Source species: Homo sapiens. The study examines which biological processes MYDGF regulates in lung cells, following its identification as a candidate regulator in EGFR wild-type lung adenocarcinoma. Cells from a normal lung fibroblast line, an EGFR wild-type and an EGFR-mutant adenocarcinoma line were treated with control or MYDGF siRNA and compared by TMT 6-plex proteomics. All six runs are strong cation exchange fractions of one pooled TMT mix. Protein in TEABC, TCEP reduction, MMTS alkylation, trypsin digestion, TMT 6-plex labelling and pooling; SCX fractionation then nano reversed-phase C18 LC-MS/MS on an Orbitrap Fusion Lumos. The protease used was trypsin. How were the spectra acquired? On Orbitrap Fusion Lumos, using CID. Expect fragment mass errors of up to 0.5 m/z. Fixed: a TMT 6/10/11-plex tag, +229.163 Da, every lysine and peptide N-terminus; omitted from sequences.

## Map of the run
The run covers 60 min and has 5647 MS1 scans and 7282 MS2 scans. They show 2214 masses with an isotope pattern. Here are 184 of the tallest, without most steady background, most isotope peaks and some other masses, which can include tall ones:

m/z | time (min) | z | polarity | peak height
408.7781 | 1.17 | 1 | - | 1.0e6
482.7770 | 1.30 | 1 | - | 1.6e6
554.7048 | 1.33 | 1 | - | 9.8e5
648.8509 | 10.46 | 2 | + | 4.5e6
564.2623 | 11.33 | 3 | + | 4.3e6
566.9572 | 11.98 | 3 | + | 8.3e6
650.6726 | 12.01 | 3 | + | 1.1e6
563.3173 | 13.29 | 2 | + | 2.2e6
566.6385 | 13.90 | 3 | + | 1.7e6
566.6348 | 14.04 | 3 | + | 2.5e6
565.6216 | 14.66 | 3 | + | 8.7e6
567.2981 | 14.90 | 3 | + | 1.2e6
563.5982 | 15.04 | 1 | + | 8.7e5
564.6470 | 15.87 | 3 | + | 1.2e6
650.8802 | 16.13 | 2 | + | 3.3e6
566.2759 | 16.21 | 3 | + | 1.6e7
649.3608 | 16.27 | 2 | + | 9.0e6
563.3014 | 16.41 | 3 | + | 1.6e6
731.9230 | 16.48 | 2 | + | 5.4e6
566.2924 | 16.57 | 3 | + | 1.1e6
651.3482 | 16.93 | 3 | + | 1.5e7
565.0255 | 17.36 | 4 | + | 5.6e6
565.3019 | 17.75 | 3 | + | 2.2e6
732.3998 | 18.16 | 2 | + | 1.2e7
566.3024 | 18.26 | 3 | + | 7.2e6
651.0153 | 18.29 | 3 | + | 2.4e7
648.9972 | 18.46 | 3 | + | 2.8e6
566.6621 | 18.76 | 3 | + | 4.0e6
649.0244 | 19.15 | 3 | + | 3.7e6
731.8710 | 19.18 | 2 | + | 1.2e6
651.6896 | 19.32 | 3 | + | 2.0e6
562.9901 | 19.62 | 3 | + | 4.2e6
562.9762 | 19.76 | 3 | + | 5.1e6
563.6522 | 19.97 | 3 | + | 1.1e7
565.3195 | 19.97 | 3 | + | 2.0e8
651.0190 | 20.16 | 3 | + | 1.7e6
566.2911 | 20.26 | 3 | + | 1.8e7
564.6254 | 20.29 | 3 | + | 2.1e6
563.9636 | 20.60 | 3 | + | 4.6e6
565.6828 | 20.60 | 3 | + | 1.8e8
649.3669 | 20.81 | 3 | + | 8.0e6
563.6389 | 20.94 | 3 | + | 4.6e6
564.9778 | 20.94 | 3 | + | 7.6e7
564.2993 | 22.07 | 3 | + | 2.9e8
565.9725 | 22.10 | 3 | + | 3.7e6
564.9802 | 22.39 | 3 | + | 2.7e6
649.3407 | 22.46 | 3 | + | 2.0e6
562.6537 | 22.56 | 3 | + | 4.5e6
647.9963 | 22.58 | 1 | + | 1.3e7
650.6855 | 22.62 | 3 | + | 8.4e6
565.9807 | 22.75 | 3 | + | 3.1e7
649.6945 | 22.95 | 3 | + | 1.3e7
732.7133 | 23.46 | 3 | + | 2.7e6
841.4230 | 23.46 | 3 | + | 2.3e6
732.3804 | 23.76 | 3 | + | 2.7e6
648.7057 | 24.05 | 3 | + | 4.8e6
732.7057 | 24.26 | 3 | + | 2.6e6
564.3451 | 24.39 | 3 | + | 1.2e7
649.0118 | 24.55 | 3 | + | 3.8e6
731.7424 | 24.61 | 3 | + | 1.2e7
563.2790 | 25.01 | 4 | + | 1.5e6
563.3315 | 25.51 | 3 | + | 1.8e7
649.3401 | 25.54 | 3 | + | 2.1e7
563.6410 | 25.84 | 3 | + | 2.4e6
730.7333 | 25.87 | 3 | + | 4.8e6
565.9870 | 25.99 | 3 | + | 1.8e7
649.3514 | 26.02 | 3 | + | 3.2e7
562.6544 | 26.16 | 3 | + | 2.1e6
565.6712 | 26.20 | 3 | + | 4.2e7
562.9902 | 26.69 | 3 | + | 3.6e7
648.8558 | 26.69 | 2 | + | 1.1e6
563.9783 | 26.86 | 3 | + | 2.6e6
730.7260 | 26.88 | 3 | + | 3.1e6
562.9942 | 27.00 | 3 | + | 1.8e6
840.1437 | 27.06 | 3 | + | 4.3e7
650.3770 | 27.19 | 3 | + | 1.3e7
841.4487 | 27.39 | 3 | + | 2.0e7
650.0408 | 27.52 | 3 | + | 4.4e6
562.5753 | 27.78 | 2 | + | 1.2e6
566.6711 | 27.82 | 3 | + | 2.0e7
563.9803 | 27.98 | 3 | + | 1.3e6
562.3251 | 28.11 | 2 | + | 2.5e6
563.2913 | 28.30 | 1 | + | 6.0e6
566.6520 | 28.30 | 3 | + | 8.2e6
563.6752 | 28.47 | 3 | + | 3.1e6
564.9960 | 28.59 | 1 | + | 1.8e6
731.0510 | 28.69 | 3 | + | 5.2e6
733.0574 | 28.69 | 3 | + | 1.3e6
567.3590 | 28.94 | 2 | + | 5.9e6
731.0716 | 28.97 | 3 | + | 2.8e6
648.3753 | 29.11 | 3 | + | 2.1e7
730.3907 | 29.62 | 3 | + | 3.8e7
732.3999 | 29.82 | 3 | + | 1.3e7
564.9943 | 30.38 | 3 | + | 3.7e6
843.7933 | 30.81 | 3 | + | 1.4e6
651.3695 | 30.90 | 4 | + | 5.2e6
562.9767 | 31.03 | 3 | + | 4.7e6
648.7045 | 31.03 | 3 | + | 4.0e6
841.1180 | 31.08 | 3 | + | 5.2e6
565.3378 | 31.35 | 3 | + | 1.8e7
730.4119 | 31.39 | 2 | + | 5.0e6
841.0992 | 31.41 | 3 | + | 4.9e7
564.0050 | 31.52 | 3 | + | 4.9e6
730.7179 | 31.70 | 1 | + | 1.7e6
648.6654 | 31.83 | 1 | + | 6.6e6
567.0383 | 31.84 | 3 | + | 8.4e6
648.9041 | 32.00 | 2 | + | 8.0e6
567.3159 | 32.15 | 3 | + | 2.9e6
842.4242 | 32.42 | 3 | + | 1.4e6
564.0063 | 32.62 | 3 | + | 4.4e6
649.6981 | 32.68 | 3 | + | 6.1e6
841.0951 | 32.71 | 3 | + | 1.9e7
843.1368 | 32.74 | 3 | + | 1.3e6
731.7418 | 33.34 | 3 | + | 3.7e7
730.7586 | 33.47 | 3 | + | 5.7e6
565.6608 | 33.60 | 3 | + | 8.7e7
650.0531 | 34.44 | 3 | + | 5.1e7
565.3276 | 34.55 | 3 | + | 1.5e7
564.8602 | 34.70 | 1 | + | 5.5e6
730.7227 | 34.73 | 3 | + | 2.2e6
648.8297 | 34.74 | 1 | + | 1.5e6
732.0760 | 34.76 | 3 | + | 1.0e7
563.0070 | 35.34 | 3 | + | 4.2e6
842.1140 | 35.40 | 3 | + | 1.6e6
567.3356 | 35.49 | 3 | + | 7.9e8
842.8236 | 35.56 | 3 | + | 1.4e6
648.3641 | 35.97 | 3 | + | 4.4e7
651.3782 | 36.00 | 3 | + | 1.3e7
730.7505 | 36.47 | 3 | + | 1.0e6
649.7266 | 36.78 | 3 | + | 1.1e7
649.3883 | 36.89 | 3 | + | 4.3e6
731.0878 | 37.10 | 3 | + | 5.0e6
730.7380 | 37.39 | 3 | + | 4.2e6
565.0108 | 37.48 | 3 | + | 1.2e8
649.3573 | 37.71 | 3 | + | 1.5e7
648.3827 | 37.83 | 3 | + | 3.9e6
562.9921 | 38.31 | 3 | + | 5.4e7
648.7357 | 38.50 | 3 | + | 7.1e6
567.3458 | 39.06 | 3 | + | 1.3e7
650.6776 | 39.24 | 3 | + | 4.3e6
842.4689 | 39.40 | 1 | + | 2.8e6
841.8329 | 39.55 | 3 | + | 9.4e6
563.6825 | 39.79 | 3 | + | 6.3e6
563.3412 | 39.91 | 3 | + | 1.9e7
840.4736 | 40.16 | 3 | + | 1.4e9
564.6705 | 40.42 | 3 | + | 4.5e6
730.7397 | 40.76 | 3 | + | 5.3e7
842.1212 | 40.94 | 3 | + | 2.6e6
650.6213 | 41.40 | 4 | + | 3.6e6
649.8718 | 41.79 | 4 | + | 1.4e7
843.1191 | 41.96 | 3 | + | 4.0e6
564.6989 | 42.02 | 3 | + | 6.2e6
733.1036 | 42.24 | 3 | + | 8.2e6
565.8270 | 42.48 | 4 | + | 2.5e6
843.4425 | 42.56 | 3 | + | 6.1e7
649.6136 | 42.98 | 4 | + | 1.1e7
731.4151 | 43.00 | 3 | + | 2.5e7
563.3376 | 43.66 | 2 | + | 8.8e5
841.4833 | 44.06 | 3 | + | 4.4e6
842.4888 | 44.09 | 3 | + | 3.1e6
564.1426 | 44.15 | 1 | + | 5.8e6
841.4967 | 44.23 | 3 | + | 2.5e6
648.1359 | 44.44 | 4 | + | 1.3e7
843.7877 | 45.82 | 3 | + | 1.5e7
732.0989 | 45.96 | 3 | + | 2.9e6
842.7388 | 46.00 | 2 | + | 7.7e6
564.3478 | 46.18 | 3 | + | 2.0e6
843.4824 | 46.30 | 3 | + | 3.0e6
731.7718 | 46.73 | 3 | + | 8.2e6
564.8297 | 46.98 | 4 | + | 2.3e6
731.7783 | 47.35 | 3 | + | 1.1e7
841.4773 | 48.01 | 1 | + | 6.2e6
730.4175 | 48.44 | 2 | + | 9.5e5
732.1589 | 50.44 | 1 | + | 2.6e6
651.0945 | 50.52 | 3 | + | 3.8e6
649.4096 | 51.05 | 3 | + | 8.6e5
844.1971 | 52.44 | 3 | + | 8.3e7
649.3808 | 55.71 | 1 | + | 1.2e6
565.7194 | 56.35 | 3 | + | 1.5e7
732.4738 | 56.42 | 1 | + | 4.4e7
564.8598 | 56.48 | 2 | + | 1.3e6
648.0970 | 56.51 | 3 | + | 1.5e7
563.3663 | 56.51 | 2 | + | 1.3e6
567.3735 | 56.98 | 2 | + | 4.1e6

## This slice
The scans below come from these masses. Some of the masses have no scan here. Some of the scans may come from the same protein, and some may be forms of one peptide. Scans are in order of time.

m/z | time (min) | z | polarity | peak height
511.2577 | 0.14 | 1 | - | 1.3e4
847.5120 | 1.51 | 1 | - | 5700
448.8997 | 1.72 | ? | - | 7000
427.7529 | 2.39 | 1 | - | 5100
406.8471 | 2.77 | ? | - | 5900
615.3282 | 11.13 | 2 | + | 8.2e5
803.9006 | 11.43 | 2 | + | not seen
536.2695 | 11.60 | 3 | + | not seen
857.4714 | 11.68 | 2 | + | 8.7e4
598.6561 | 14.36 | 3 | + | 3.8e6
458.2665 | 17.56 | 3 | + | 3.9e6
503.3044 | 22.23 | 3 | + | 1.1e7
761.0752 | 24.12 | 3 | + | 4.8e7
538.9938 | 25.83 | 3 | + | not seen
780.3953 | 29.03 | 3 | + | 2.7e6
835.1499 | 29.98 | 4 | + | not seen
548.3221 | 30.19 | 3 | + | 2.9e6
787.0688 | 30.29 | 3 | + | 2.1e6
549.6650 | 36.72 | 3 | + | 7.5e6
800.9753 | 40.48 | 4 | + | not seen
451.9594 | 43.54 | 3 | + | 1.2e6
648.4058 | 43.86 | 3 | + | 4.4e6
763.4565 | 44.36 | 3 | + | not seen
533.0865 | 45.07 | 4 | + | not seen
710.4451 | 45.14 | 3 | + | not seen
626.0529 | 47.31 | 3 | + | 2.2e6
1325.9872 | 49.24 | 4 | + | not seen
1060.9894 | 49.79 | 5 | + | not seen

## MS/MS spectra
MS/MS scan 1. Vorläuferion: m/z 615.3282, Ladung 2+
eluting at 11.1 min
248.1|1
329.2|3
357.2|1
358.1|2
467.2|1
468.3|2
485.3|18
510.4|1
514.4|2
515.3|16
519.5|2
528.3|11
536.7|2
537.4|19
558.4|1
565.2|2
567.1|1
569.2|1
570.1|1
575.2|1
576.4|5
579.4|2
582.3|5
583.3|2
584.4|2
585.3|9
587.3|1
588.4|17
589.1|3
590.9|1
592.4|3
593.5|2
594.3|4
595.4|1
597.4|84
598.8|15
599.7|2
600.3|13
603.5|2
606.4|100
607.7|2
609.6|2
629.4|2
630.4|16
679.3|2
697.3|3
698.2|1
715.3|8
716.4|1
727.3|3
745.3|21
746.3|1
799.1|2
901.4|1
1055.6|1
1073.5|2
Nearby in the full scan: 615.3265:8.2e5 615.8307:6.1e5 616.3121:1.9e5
Suggested sequence: GLDDDRGPR (0.99)
Source protein: Eukaryotic translation initiation factor 3 subunit A (EIF3A, Q14152)
Fragment annotation:
y_3	329.2
y_4-17	468.3
y_4	485.3
b_3	515.3
b_8^2	528.3
y_5-18	582.3
y_5	600.3
prec-18^2	606.4
b_4	630.4
y_6-18	697.3
y_6-18+i	698.2
y_6	715.3
y_6+i	716.4
b_5-18	727.3
b_5	745.3
b_5+i	746.3

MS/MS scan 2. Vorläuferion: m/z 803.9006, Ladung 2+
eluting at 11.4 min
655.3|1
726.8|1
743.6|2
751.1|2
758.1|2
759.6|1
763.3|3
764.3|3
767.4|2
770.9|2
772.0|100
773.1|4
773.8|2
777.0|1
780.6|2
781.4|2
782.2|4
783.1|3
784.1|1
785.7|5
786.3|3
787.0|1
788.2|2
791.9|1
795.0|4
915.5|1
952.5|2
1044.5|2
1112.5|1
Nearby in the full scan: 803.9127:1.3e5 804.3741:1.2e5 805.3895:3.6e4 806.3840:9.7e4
Suggested sequence: HQYQEEM[+15.9949]IQR (0.90)
Source protein: OTU domain-containing protein 7B (OTUD7B, Q6GQQ9)
Fragment annotation:
b_4	786.3
prec-18^2	795.0

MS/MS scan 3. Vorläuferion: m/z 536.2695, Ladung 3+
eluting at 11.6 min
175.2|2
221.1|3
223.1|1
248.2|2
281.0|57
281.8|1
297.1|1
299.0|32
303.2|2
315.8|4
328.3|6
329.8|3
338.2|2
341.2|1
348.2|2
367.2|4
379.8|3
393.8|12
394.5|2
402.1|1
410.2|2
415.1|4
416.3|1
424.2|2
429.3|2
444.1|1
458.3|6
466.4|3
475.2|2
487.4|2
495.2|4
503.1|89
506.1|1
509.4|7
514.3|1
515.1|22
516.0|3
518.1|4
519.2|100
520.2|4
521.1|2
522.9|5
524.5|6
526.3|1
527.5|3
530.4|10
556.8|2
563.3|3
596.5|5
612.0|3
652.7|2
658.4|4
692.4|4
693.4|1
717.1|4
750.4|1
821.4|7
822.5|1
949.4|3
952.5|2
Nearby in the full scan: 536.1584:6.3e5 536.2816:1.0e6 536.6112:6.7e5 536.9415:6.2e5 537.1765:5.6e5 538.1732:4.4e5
Suggested sequence: HQYQEEM[+15.9949]IQR (0.99)
Source protein: OTU domain-containing protein 7B (OTUD7B, Q6GQQ9)
Fragment annotation:
y_2	303.2
b_3^2	329.8
b_1	367.2
b_4^2	393.8
b_5^2	458.3
b_2	495.2
b_6^2	522.9
prec-18^3	530.4
y_4	563.3
b_7^2	596.5
b_3	658.4
y_5	692.4
y_5+i	693.4
b_9^2	717.1
y_6	821.4
y_6+i	822.5
y_7	949.4

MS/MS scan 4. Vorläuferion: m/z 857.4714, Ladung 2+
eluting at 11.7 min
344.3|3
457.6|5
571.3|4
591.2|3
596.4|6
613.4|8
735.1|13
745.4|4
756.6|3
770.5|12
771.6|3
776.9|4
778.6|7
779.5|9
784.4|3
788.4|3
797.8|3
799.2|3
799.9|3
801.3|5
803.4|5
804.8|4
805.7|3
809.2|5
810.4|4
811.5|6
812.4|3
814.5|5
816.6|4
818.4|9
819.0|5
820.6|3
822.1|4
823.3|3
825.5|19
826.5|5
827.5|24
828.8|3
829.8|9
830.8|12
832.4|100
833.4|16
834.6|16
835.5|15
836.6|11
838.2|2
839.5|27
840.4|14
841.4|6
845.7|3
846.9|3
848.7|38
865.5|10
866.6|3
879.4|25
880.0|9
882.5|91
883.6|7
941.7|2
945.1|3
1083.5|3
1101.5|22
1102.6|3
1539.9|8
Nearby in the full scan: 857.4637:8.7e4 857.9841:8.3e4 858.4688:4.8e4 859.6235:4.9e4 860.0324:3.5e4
Suggested sequence: NLRPGDSQTAAQAR (0.98)
Source protein: Immunity-related GTPase family Q protein (IRGQ, Q8WZA9)
Fragment annotation:
b_1	344.3
b_3-17	596.4
b_3	613.4
b_12^2	735.1
y_7	745.4
b_13^2	770.5
y_8-18	814.5
y_8	832.4
y_8+i	833.4
prec-18^2	848.7
b_6-17	865.5
b_6-17+i	866.6
b_6	882.5
b_6+i	883.6
y_11-18	1083.5
y_11	1101.5
y_11+i	1102.6
b_13	1539.9

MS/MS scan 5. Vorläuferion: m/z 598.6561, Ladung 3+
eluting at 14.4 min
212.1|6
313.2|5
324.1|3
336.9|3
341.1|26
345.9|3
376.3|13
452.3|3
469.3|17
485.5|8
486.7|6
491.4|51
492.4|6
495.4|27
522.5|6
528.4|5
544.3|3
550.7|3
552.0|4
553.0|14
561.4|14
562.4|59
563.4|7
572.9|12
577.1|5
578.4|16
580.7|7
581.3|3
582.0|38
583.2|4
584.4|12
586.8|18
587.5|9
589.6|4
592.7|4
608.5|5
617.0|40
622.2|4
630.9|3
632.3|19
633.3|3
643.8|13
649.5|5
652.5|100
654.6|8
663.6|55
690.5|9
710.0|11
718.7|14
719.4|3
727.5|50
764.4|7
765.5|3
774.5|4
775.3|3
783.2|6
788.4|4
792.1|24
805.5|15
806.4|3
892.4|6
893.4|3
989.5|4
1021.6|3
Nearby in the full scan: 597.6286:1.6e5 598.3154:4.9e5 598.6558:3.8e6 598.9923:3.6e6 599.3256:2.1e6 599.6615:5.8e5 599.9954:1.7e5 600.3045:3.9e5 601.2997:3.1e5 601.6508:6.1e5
Suggested sequence: EMAQRMEQANK (0.40); something else (0.60)
Source protein: Coiled-coil domain-containing protein 186 (CCDC186, Q7Z3E2), if the peptide is right
Fragment annotation:
y_1	376.3
y_3 or b_3	561.4
b_8^2 or y_8^2	617.0
b_9-18^2 or y_9-18^2	643.8
b_9^2 or y_9^2	652.5
b_10^2	710.0
y_10^2	718.7

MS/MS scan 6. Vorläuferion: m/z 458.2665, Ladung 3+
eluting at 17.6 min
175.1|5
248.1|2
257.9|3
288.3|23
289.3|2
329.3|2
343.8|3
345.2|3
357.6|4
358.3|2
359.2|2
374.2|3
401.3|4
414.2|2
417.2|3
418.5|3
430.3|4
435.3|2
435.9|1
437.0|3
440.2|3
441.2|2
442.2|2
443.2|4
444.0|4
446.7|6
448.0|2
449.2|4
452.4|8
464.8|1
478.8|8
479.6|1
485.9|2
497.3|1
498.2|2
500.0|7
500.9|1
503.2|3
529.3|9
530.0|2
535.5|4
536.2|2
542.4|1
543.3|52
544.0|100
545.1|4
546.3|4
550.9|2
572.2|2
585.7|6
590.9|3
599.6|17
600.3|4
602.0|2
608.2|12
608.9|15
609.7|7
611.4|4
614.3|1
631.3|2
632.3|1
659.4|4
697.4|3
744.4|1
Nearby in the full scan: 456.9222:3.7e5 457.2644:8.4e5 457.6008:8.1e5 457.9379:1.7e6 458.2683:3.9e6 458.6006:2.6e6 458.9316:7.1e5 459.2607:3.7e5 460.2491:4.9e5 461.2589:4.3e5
Suggested sequence: QRAELEELR (0.99)
Source protein: Centrosomal protein of 131 kDa (CEP131, Q9UPN4)
Fragment annotation:
y_1	175.1
y_2	288.3
y_7^2	430.3
b_6^2	478.8
y_4-17	529.3
b_7^2	543.3
b_8^2	599.6
y_5	659.4

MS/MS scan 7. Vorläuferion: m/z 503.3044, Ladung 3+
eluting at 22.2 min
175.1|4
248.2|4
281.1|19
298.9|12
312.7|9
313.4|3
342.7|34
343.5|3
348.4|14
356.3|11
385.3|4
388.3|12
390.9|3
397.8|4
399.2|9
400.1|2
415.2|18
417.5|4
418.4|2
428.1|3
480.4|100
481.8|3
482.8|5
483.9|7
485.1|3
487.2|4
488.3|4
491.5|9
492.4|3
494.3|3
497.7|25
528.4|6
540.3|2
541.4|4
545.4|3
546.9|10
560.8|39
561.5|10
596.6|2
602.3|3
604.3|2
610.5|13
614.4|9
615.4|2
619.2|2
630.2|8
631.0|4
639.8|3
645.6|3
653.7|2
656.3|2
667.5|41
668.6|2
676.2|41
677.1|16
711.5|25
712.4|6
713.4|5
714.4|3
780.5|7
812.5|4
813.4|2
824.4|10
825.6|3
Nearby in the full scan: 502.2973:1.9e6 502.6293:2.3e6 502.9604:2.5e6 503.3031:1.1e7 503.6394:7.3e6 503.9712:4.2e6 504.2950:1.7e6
Suggested sequence: ANIRLPPEVNR (0.99)
Source protein: Splicing factor 3B subunit 6 (SF3B6, Q9Y3B4)
Fragment annotation:
y_1	175.1
b_4^2	342.7
y_6^2	356.3
y_3	388.3
b_5^2	399.2
b_2	415.2
prec-18^3	497.7
b_3	528.4
b_8^2	560.8
b_9^2	610.5
y_5	614.4
y_5+i	615.4
b_10^2	667.5
y_6	711.5
y_6+i	712.4
b_5-17	780.5
y_7	824.4
y_7+i	825.6

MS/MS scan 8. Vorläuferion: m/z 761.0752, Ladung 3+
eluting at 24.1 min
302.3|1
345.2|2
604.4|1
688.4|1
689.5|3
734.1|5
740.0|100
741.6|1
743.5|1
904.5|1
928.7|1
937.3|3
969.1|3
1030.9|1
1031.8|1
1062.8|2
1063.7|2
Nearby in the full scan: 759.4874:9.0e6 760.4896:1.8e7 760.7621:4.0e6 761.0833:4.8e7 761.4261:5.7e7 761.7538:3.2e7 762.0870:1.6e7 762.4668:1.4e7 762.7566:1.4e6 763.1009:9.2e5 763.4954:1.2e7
Suggested sequence: N[+0.9840]QVAM[+15.9949]NPTNTVFDAKR (0.35); something else (0.65)
Source protein: Heat shock cognate 71 kDa protein (HSPA8, P11142), if the peptide is right
Fragment annotation:
b_1	345.2
y_10^2	689.5
y_15^2	969.1

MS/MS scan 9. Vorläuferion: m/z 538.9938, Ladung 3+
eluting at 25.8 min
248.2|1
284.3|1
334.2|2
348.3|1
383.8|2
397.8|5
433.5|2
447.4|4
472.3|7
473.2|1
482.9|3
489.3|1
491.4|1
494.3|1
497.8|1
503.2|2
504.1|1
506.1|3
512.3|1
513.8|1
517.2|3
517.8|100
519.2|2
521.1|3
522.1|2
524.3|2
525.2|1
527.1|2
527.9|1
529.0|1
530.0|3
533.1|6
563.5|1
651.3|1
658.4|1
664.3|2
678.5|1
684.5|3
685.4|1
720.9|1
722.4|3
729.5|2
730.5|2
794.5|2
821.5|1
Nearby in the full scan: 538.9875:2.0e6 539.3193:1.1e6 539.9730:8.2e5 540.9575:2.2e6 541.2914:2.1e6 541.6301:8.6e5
Suggested sequence: RPIVVVADTM[+15.9949]LR (0.99)
Source protein: OTU domain-containing protein 7B (OTUD7B, Q6GQQ9) (or a close relative)
Fragment annotation:
b_5^2	397.8
b_6^2	447.4
b_7^2	482.9
prec-18^3	533.1
b_10^2	664.3
y_6	722.4
b_5	794.5

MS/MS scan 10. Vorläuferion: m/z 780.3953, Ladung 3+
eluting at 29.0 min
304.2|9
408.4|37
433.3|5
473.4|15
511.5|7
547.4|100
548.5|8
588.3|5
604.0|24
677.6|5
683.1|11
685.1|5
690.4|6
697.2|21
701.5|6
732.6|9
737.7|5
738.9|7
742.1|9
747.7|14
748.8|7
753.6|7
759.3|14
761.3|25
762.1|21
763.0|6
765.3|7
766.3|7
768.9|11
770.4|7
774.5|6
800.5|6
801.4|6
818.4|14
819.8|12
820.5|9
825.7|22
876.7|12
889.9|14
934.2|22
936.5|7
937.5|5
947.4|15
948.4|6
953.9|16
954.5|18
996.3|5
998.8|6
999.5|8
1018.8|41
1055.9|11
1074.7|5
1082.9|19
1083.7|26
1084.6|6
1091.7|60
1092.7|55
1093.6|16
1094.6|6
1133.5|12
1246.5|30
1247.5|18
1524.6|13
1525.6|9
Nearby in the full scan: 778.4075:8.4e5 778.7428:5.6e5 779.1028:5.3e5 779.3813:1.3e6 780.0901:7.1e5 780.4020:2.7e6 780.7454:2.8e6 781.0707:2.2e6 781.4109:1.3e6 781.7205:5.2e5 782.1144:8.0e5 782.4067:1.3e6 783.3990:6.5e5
Suggested sequence: IKDM[+31.9898]DLWEQQEEER (0.85); something else (0.15)
Source protein: Eukaryotic translation initiation factor 3 subunit A (EIF3A, Q14152)
Fragment annotation:
y_2	304.2
b_3^2	408.4
y_3	433.3
b_5^2	547.4
b_6^2	604.0
y_5	690.4
b_7^2	697.2
b_8^2	761.3
prec-18^3	774.5
y_6-18	800.5
y_6-17	801.4
y_6	818.4
y_12^2	820.5
b_9^2	825.7
b_10^2	889.9
y_7	947.4
y_7+i	948.4
b_11^2	954.5
y_13^2	998.8
b_12^2	1018.8
b_13^2	1082.9
y_8	1133.5
y_9	1246.5
y_9+i	1247.5
y_11	1524.6
y_11+i	1525.6

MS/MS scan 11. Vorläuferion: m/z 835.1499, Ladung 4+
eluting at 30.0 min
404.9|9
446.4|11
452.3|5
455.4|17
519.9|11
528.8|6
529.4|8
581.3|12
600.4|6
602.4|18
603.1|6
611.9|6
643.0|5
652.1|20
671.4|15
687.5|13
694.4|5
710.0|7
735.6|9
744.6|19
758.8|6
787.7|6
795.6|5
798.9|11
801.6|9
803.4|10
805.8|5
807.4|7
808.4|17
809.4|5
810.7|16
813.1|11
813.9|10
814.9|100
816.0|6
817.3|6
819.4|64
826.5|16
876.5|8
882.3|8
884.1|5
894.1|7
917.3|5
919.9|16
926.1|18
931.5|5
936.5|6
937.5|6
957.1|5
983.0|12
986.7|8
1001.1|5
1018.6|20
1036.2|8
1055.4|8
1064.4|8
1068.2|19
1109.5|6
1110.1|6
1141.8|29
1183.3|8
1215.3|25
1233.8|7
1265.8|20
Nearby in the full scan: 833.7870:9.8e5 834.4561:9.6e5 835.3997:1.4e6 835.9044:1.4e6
Suggested sequence: AVEAAHTFFVANPEHM[+15.9949]EM[+15.9949]QQNIENYR (0.98)
Source protein: Prolyl 3-hydroxylase 2 (P3H2, Q8IVL5)
Fragment annotation:
b_6^2 or y_6^2	404.9
y_3	452.3
b_7^2	455.4
b_8^2	528.8
b_3	529.4
y_4	581.3
b_4	600.4
b_9^2	602.4
b_10^2	652.1
b_5	671.4
b_11^2	687.5
y_5	694.4
b_12^2 or y_11^2	744.6
b_19^3	801.6
y_6 or b_6	808.4
y_19^3	810.7
y_12^2	813.1
b_22^3	919.9
y_14^2 or b_15^2	926.1
y_7	936.5
y_15^2	983.0
y_16^2	1018.6
y_8 or b_17^2	1064.4
y_17^2	1068.2
y_18^2	1141.8
y_19^2	1215.3
b_20^2 or y_20^2	1265.8

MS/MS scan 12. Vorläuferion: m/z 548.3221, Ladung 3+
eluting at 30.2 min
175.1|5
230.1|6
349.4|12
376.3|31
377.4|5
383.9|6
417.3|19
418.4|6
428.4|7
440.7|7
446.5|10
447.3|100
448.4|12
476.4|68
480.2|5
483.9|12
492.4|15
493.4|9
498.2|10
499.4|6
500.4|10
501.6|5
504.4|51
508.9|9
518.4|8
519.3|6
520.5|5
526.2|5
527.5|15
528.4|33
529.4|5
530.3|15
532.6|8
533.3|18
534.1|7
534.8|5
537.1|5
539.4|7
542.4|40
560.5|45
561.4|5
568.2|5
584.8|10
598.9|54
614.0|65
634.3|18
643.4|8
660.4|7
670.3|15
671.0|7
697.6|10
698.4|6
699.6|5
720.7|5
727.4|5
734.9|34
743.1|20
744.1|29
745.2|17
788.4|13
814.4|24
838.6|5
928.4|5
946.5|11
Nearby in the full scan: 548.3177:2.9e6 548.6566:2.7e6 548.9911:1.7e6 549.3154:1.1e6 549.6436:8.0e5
Suggested sequence: RLLGSVQQDLER (0.75); something else (0.25)
Source protein: Pre-B-cell leukemia transcription factor-interacting protein 1 (PBXIP1, Q96AQ6), if the peptide is right
Fragment annotation:
y_1	175.1
y_3	417.3
y_3+i	418.4
b_6^2	428.4
b_7^2	492.4
prec-18^3	542.4
b_9^2	614.0
y_5-17	643.4
y_5	660.4
b_10^2	670.3
b_11^2	734.9
y_6	788.4

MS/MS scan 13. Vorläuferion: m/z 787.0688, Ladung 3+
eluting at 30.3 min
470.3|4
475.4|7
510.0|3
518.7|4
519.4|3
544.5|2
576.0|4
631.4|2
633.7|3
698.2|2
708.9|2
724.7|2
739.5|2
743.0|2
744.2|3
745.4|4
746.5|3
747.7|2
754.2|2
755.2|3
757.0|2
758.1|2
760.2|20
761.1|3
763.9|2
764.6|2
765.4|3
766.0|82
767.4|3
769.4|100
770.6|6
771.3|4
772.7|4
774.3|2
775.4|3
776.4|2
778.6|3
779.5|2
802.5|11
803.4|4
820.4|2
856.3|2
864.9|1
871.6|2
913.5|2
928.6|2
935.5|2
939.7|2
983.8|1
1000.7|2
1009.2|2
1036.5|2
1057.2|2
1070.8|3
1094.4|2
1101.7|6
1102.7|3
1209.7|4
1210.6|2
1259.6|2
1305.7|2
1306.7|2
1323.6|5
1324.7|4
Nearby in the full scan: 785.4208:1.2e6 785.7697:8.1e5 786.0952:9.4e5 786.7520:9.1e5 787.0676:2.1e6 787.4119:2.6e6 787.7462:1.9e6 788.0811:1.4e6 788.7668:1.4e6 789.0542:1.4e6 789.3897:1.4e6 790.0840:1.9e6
Suggested sequence: IM[+15.9949]LFTNEDNPHGND[-18.0106]SAK (0.80); IM[+15.9949]LFTNEDNPHGNDS[-18.0106]AK (0.10); something else (0.10)
Source protein: X-ray repair cross-complementing protein 6 (XRCC6, P12956)
Fragment annotation (first sequence):
y_8^2	518.7
y_9^2	576.0
y_5	745.4
y_5+i	746.5
y_6	802.5
y_6+i	803.4
y_15^2	935.5
b_8	1209.7
b_8+i	1210.6
b_9	1323.6
b_9+i	1324.7

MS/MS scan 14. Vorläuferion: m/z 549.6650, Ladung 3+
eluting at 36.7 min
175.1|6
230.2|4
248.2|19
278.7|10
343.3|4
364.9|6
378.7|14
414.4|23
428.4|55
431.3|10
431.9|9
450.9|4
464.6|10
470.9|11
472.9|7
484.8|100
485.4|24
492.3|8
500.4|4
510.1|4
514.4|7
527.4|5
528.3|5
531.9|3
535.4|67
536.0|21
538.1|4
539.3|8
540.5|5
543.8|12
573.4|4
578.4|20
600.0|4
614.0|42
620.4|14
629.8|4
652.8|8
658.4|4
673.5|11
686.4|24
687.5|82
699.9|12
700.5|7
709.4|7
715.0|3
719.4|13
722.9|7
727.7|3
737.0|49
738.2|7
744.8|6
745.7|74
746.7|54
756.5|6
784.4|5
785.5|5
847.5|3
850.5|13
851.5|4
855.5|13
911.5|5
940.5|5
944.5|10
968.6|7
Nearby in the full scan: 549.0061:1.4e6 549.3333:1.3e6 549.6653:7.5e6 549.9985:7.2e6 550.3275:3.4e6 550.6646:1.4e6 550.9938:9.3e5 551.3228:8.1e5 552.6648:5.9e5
Suggested sequence: LGRFPQVQAFVR (0.99)
Source protein: Selenoprotein F (SELENOF, O60613)
Fragment annotation:
y_1	175.1
b_3^2	278.7
b_1	343.3
y_8^2	472.9
y_4	492.3
b_7^2	514.4
a_3	528.3
b_3-17	539.3
prec-18^3	543.8
b_8^2	578.4
b_9^2	614.0
y_5	620.4
y_11^2	652.8
b_4-17	686.4
b_10^2	687.5
y_6	719.4
b_11^2	737.0
y_7	847.5
y_8	944.5

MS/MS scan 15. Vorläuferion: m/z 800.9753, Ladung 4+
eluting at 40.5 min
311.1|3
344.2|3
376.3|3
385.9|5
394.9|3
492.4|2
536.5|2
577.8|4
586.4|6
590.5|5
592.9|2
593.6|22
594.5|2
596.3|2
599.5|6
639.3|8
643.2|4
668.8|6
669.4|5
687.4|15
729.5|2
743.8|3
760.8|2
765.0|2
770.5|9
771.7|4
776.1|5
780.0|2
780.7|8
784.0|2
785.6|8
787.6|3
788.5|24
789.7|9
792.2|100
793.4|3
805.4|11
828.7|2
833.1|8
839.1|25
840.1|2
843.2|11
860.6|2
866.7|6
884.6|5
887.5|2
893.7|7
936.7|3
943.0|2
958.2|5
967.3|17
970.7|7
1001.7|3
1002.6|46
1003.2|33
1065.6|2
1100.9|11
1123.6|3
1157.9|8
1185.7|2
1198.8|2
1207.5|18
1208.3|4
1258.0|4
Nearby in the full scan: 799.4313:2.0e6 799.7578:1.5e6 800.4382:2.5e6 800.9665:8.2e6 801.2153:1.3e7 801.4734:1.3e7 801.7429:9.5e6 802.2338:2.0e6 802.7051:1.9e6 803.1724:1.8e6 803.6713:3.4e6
Suggested sequence: VETGVLKPGM[+15.9949]VVTFAPVNVTTE[-18.0106]VK (0.35); VETGVLKP[+15.9949]GMVVTFAPVNVTTE[-18.0106]VK (0.30); VETGVLKPGM[+15.9949]VVTFAPVNVTT[-18.0106]EVK (0.20)
Source protein: Elongation factor 1-alpha 1 (EEF1A1, P68104) (or a close relative)
Fragment annotation (first sequence):
y_1	376.3
y_3	586.4
b_7^2	593.6
y_4-18	669.4
y_4	687.4
y_5-18	770.5
y_5	788.5
y_5+i	789.7
y_18^3	792.2
b_12^2	843.2
y_6	887.5
b_13^2	893.7
b_14^2	967.3
y_7	1001.7
b_15^2	1002.6
b_17^2 or y_8	1100.9
b_7	1185.7
b_19^2	1207.5
b_20^2	1258.0

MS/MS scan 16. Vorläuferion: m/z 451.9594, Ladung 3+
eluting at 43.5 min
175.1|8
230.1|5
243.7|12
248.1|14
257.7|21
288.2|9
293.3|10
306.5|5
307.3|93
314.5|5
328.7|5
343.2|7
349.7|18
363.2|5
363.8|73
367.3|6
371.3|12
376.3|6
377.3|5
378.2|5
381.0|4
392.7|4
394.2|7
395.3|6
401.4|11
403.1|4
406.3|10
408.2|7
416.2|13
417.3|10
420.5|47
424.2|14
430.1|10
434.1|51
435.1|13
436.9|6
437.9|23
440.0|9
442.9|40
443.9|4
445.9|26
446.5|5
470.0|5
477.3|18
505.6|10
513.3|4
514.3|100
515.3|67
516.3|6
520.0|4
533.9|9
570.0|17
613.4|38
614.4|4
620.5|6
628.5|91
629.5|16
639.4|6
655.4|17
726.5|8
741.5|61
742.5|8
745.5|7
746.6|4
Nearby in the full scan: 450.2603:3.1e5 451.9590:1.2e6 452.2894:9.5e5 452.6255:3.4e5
Suggested sequence: FHVLLNILR (0.99)
Source protein: SKA complex subunit 1 (SKA1, Q96BD8)
Fragment annotation:
y_1	175.1
b_2^2	257.7
y_2	288.2
b_3^2	307.3
b_4^2	363.8
y_6^2	371.3
y_3	401.4
b_5^2	420.5
b_6^2	477.3
b_2	514.3
b_7^2	533.9
b_3	613.4
b_3+i	614.4
y_5	628.5
y_5+i	629.5
b_4	726.5
y_6	741.5
y_6+i	742.5

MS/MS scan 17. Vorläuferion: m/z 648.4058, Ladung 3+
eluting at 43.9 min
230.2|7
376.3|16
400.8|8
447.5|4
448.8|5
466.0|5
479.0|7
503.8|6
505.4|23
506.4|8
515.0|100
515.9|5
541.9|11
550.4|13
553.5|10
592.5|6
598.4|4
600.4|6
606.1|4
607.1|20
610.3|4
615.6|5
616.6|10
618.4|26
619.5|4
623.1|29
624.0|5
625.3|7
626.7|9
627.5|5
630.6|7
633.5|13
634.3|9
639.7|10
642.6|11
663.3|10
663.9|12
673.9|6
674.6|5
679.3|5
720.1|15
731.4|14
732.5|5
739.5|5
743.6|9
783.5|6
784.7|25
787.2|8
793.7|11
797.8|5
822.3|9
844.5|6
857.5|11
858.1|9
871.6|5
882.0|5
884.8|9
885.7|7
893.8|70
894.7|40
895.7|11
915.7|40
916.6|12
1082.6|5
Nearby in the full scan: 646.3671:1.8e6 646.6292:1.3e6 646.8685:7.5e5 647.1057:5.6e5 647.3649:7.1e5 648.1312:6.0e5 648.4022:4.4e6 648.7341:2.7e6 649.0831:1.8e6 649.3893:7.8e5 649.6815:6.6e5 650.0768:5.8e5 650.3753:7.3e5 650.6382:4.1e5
Suggested sequence: ALTERLDALLLEK (0.99)
Source protein: GRIP and coiled-coil domain-containing protein 2 (GCC2, Q8IWJ2)
Fragment annotation:
y_1	376.3
b_5^2	400.8
y_2	505.4
y_2+i	506.4
b_7^2	515.0
b_8^2	550.4
y_3-18	600.4
b_9^2	607.1
y_3	618.4
y_3+i	619.5
prec-18^3	642.6
b_10^2	663.3
b_11^2	720.1
y_4	731.4
y_4+i	732.5
b_5-17	783.5
b_12^2	784.7
y_12^2	822.3
y_5	844.5
y_6	915.7
y_6+i	916.6
b_8-17	1082.6

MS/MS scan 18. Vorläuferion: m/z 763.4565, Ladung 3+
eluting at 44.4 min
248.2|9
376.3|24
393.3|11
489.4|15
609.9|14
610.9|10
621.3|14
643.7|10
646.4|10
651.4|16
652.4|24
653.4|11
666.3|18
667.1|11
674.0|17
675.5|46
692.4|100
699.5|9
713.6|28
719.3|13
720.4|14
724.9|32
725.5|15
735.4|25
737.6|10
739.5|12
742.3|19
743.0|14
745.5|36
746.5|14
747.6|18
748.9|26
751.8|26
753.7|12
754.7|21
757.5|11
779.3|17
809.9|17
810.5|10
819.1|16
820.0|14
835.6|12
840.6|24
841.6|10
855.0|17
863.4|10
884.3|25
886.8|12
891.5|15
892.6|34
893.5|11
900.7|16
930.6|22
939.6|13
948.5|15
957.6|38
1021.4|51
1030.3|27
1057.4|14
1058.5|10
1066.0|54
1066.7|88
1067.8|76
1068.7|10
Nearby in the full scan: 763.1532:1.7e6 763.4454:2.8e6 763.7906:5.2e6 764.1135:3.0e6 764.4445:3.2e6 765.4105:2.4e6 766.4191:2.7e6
Suggested sequence: YEEIVKEVSTYIK (0.99)
Source protein: Elongation factor 1-alpha 1 (EEF1A1, P68104) (or a close relative)
Fragment annotation:
y_1	376.3
b_1	393.3
y_2	489.4
b_3	651.4
y_3	652.4
y_3+i	653.4
b_7^2	675.5
y_8^2	713.6
b_8^2	724.9
y_4	753.7
b_10^2	819.1
y_5	840.6
y_5+i	841.6
b_5	863.4
y_11^2	884.3
b_11^2	900.7
y_6	939.6

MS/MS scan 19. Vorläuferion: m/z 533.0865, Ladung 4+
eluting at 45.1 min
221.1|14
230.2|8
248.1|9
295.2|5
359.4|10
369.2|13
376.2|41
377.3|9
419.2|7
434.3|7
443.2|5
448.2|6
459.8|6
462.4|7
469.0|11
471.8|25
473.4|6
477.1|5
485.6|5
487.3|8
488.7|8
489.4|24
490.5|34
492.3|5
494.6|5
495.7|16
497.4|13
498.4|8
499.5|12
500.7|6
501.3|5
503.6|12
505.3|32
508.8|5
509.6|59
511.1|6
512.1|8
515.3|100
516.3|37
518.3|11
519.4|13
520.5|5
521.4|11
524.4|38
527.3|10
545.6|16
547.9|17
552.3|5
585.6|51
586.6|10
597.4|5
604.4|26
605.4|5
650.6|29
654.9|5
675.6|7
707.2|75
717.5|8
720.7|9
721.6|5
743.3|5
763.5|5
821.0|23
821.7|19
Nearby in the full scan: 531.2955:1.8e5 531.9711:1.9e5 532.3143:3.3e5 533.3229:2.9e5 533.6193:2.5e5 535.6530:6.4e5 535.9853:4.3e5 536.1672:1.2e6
Suggested sequence: RLAADFSVPLIIDIK (0.98)
Source protein: Multifunctional protein CAD (CAD, P27708)
Fragment annotation:
y_4^2 or y_1-17	359.4
y_1	376.2
y_1+i	377.3
y_2	489.4
b_7^2	495.7
b_2	499.5
b_8^2	545.6
b_3-18	552.3
y_3	604.4
y_3+i	605.4
b_10^2	650.6
b_11^2	707.2
y_4	717.5
b_12^2	763.5
b_13^2	821.0

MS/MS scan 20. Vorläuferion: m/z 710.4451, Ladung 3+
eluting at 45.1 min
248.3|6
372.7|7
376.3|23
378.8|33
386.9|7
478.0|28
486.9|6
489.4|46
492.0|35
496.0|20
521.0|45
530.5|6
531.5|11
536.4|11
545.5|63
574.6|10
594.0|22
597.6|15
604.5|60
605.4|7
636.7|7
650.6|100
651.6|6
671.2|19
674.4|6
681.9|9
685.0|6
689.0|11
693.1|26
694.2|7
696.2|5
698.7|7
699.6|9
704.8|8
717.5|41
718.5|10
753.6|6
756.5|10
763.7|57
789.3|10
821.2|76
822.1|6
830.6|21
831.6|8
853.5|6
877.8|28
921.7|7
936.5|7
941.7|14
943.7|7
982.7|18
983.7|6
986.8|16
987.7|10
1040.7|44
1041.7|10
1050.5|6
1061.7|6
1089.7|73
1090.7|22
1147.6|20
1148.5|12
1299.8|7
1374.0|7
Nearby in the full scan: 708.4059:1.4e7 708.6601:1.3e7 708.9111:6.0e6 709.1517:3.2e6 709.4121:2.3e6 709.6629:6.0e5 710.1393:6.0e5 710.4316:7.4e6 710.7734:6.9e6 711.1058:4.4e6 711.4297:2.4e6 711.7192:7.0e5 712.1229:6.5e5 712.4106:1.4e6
Same neutral mass as scan 19, in a different charge state and at about the same time. Shared peaks include scan 19's b_8^2, b_10^2, b_12^2, b_13^2, y_1, y_2, y_3 and y_4.
Suggested sequence: RLAADFSVPLIIDIK (0.99)
Source protein: Multifunctional protein CAD (CAD, P27708)
Fragment annotation:
y_1	376.3
b_5^2	378.8
b_7-18^2	486.9
y_2	489.4
b_7^2	496.0
y_7^2	521.0
b_8-18^2	536.4
b_8^2	545.5
b_9^2	594.0
y_3	604.5
y_3+i	605.4
b_10^2	650.6
y_4-18	699.6
y_4	717.5
y_4+i	718.5
b_5	756.5
b_12^2	763.7
b_13^2	821.2
y_5	830.6
y_5+i	831.6
b_14^2	877.8
y_6	943.7
y_7	1040.7
y_7+i	1041.7
b_8	1089.7
b_8+i	1090.7
b_10	1299.8
y_10	1374.0

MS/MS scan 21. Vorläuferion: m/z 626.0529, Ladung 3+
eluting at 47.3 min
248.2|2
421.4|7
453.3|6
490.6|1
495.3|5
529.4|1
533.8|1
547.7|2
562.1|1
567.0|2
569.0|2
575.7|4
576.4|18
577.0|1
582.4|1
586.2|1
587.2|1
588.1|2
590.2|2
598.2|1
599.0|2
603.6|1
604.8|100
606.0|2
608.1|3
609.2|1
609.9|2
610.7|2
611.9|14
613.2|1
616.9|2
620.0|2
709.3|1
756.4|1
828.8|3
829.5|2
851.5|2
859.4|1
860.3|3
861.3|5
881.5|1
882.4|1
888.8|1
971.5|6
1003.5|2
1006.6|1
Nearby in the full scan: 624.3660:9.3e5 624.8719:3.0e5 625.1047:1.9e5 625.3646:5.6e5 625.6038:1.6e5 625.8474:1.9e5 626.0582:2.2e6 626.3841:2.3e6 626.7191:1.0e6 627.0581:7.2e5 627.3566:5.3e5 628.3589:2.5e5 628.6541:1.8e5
Suggested sequence: AVETLLDLIM[+15.9949]KR (0.90)
Source protein: Ras-related protein Rab-27B (RAB27B, O00194)
Fragment annotation:
y_5^2	453.3
b_11^2	851.5
b_7	971.5
y_6-17	1003.5

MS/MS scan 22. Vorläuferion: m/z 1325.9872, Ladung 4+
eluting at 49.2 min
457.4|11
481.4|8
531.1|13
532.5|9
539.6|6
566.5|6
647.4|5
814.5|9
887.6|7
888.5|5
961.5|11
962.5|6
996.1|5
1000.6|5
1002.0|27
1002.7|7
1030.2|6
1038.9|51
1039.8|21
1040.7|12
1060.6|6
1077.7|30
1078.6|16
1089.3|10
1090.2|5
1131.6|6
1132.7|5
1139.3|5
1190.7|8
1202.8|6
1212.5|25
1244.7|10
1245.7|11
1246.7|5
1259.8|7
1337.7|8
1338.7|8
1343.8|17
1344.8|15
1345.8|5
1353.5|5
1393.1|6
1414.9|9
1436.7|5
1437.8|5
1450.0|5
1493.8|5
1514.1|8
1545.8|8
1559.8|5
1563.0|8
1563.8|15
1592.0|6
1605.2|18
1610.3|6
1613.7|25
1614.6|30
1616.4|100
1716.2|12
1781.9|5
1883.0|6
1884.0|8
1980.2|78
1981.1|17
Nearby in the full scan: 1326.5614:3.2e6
Suggested sequence: NIPPYFVALVPQEEELDDQKIQVTPPGFQLVFLPFADDKR (0.99)
Source protein: X-ray repair cross-complementing protein 6 (XRCC6, P12956)
Fragment annotation:
b_2	457.4
b_7^2	531.1
y_2	532.5
y_7^2	539.6
y_3	647.4
b_5	814.5
b_6	961.5
y_22^3	1002.0
y_16^2	1038.9
y_7	1077.7
y_7+i	1078.6
y_17^2	1089.3
b_8	1131.6
b_8+i	1132.7
y_8	1190.7
y_19^2	1202.8
b_9	1244.7
y_9	1337.7
y_9+i	1338.7
b_10	1343.8
b_10+i	1344.8
y_33^3	1414.9
y_10	1436.7
b_23^2	1563.0
b_24^2	1613.7

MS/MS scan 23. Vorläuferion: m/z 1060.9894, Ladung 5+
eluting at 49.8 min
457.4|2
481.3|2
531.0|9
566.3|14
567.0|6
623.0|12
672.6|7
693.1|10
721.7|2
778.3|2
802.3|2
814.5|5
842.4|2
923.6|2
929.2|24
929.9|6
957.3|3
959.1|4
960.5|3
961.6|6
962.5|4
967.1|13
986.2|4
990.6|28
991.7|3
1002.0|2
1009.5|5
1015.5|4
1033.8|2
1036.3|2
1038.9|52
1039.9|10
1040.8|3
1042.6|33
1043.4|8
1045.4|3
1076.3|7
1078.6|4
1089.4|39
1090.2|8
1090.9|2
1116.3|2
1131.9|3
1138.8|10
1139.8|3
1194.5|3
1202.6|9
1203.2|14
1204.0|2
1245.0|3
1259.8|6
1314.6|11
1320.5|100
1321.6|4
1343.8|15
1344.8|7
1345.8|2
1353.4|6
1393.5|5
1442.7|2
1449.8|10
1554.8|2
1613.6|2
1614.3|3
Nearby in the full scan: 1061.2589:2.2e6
The same neutral mass as scan 22, in a different charge state. Shared peaks include scan 22's b_5, b_6, b_7^2, b_10, b_24^2, y_16^2, y_17^2 and y_19^2.
Suggested sequence: NIPPYFVALVPQEEELDDQKIQVTPPGFQLVFLPFADDKR (0.90)
Source protein: X-ray repair cross-complementing protein 6 (XRCC6, P12956)
Fragment annotation:
b_2	457.4
b_7^2	531.0
b_8^2	566.3
b_9^2	623.0
b_5	814.5
b_6	961.6
y_16^2	1038.9
b_7-18	1042.6
b_7-18+i	1043.4
y_17^2	1089.4
y_18^2	1138.8
y_19^2	1202.6
b_10	1343.8
b_10+i	1344.8
b_24^2	1613.6

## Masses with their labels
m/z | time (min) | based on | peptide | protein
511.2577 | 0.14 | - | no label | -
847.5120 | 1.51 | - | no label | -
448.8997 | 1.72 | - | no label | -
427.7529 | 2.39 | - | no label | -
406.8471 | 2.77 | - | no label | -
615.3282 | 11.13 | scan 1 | GLDDDRGPR | EIF3A
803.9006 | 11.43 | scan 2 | HQYQEEM[+15.9949]IQR | OTUD7B
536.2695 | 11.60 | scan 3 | HQYQEEM[+15.9949]IQR | OTUD7B
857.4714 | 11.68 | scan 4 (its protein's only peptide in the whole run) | NLRPGDSQTAAQAR | IRGQ (rests on one peptide)
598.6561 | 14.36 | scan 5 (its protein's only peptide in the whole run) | EMAQRMEQANK (only a guess) | CCDC186, if the peptide is right (rests on one peptide)
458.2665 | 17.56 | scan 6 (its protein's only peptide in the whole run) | QRAELEELR | CEP131 (rests on one peptide)
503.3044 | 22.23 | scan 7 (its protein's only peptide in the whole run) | ANIRLPPEVNR | SF3B6 (rests on one peptide)
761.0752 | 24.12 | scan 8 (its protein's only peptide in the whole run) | N[+0.9840]QVAM[+15.9949]NPTNTVFDAKR (only a guess) | HSPA8, if the peptide is right (rests on one peptide)
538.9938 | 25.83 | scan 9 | RPIVVVADTM[+15.9949]LR | OTUD7B (or a close relative)
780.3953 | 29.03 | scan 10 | IKDM[+31.9898]DLWEQQEEER | EIF3A
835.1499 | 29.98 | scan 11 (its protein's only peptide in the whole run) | AVEAAHTFFVANPEHM[+15.9949]EM[+15.9949]QQNIENYR | P3H2 (rests on one peptide)
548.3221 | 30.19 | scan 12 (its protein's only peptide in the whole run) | RLLGSVQQDLER (uncertain) | PBXIP1, if the peptide is right (rests on one peptide)
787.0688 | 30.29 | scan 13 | IM[+15.9949]LFTNEDNPHGND[-18.0106]SAK (site uncertain) | XRCC6
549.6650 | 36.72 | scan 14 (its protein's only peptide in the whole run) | LGRFPQVQAFVR | SELENOF (rests on one peptide)
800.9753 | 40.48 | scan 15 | VETGVLKPGM[+15.9949]VVTFAPVNVTTE[-18.0106]VK (site uncertain) | EEF1A1 (or a close relative)
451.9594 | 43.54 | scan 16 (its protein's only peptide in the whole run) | FHVLLNILR | SKA1 (rests on one peptide)
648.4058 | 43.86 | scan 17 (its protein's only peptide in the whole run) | ALTERLDALLLEK | GCC2 (rests on one peptide)
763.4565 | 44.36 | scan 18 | YEEIVKEVSTYIK | EEF1A1 (or a close relative)
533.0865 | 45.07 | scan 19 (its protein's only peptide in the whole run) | RLAADFSVPLIIDIK | CAD (rests on one peptide)
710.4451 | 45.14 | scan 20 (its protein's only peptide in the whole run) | RLAADFSVPLIIDIK | CAD (rests on one peptide)
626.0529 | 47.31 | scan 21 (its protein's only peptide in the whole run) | AVETLLDLIM[+15.9949]KR | RAB27B (rests on one peptide)
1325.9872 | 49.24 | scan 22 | NIPPYFVALVPQEEELDDQKIQVTPPGFQLVFLPFADDKR | XRCC6
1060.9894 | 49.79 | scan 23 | NIPPYFVALVPQEEELDDQKIQVTPPGFQLVFLPFADDKR | XRCC6

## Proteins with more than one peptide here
- Scans 1 and 10: 2 peptides of Eukaryotic translation initiation factor 3 subunit A (EIF3A, Q14152). These scans cover residues 719-732 and 1072-1080 of its 1382 residues.
- Scans 2, 3 and 9: 2 peptides of OTU domain-containing protein 7B (OTUD7B, Q6GQQ9). These scans cover residues 308-319 and 621-630 of its 843 residues. 1 of the peptides could also come from a close relative.
- Scans 13, 22 and 23: 2 peptides of X-ray repair cross-complementing protein 6 (XRCC6, P12956). These scans cover residues 166-182 and 405-444 of its 609 residues.
- Scans 15 and 18: 2 peptides of Elongation factor 1-alpha 1 (EEF1A1, P68104). These scans cover residues 167-179 and 267-290 of its 462 residues. Each could also come from a close relative.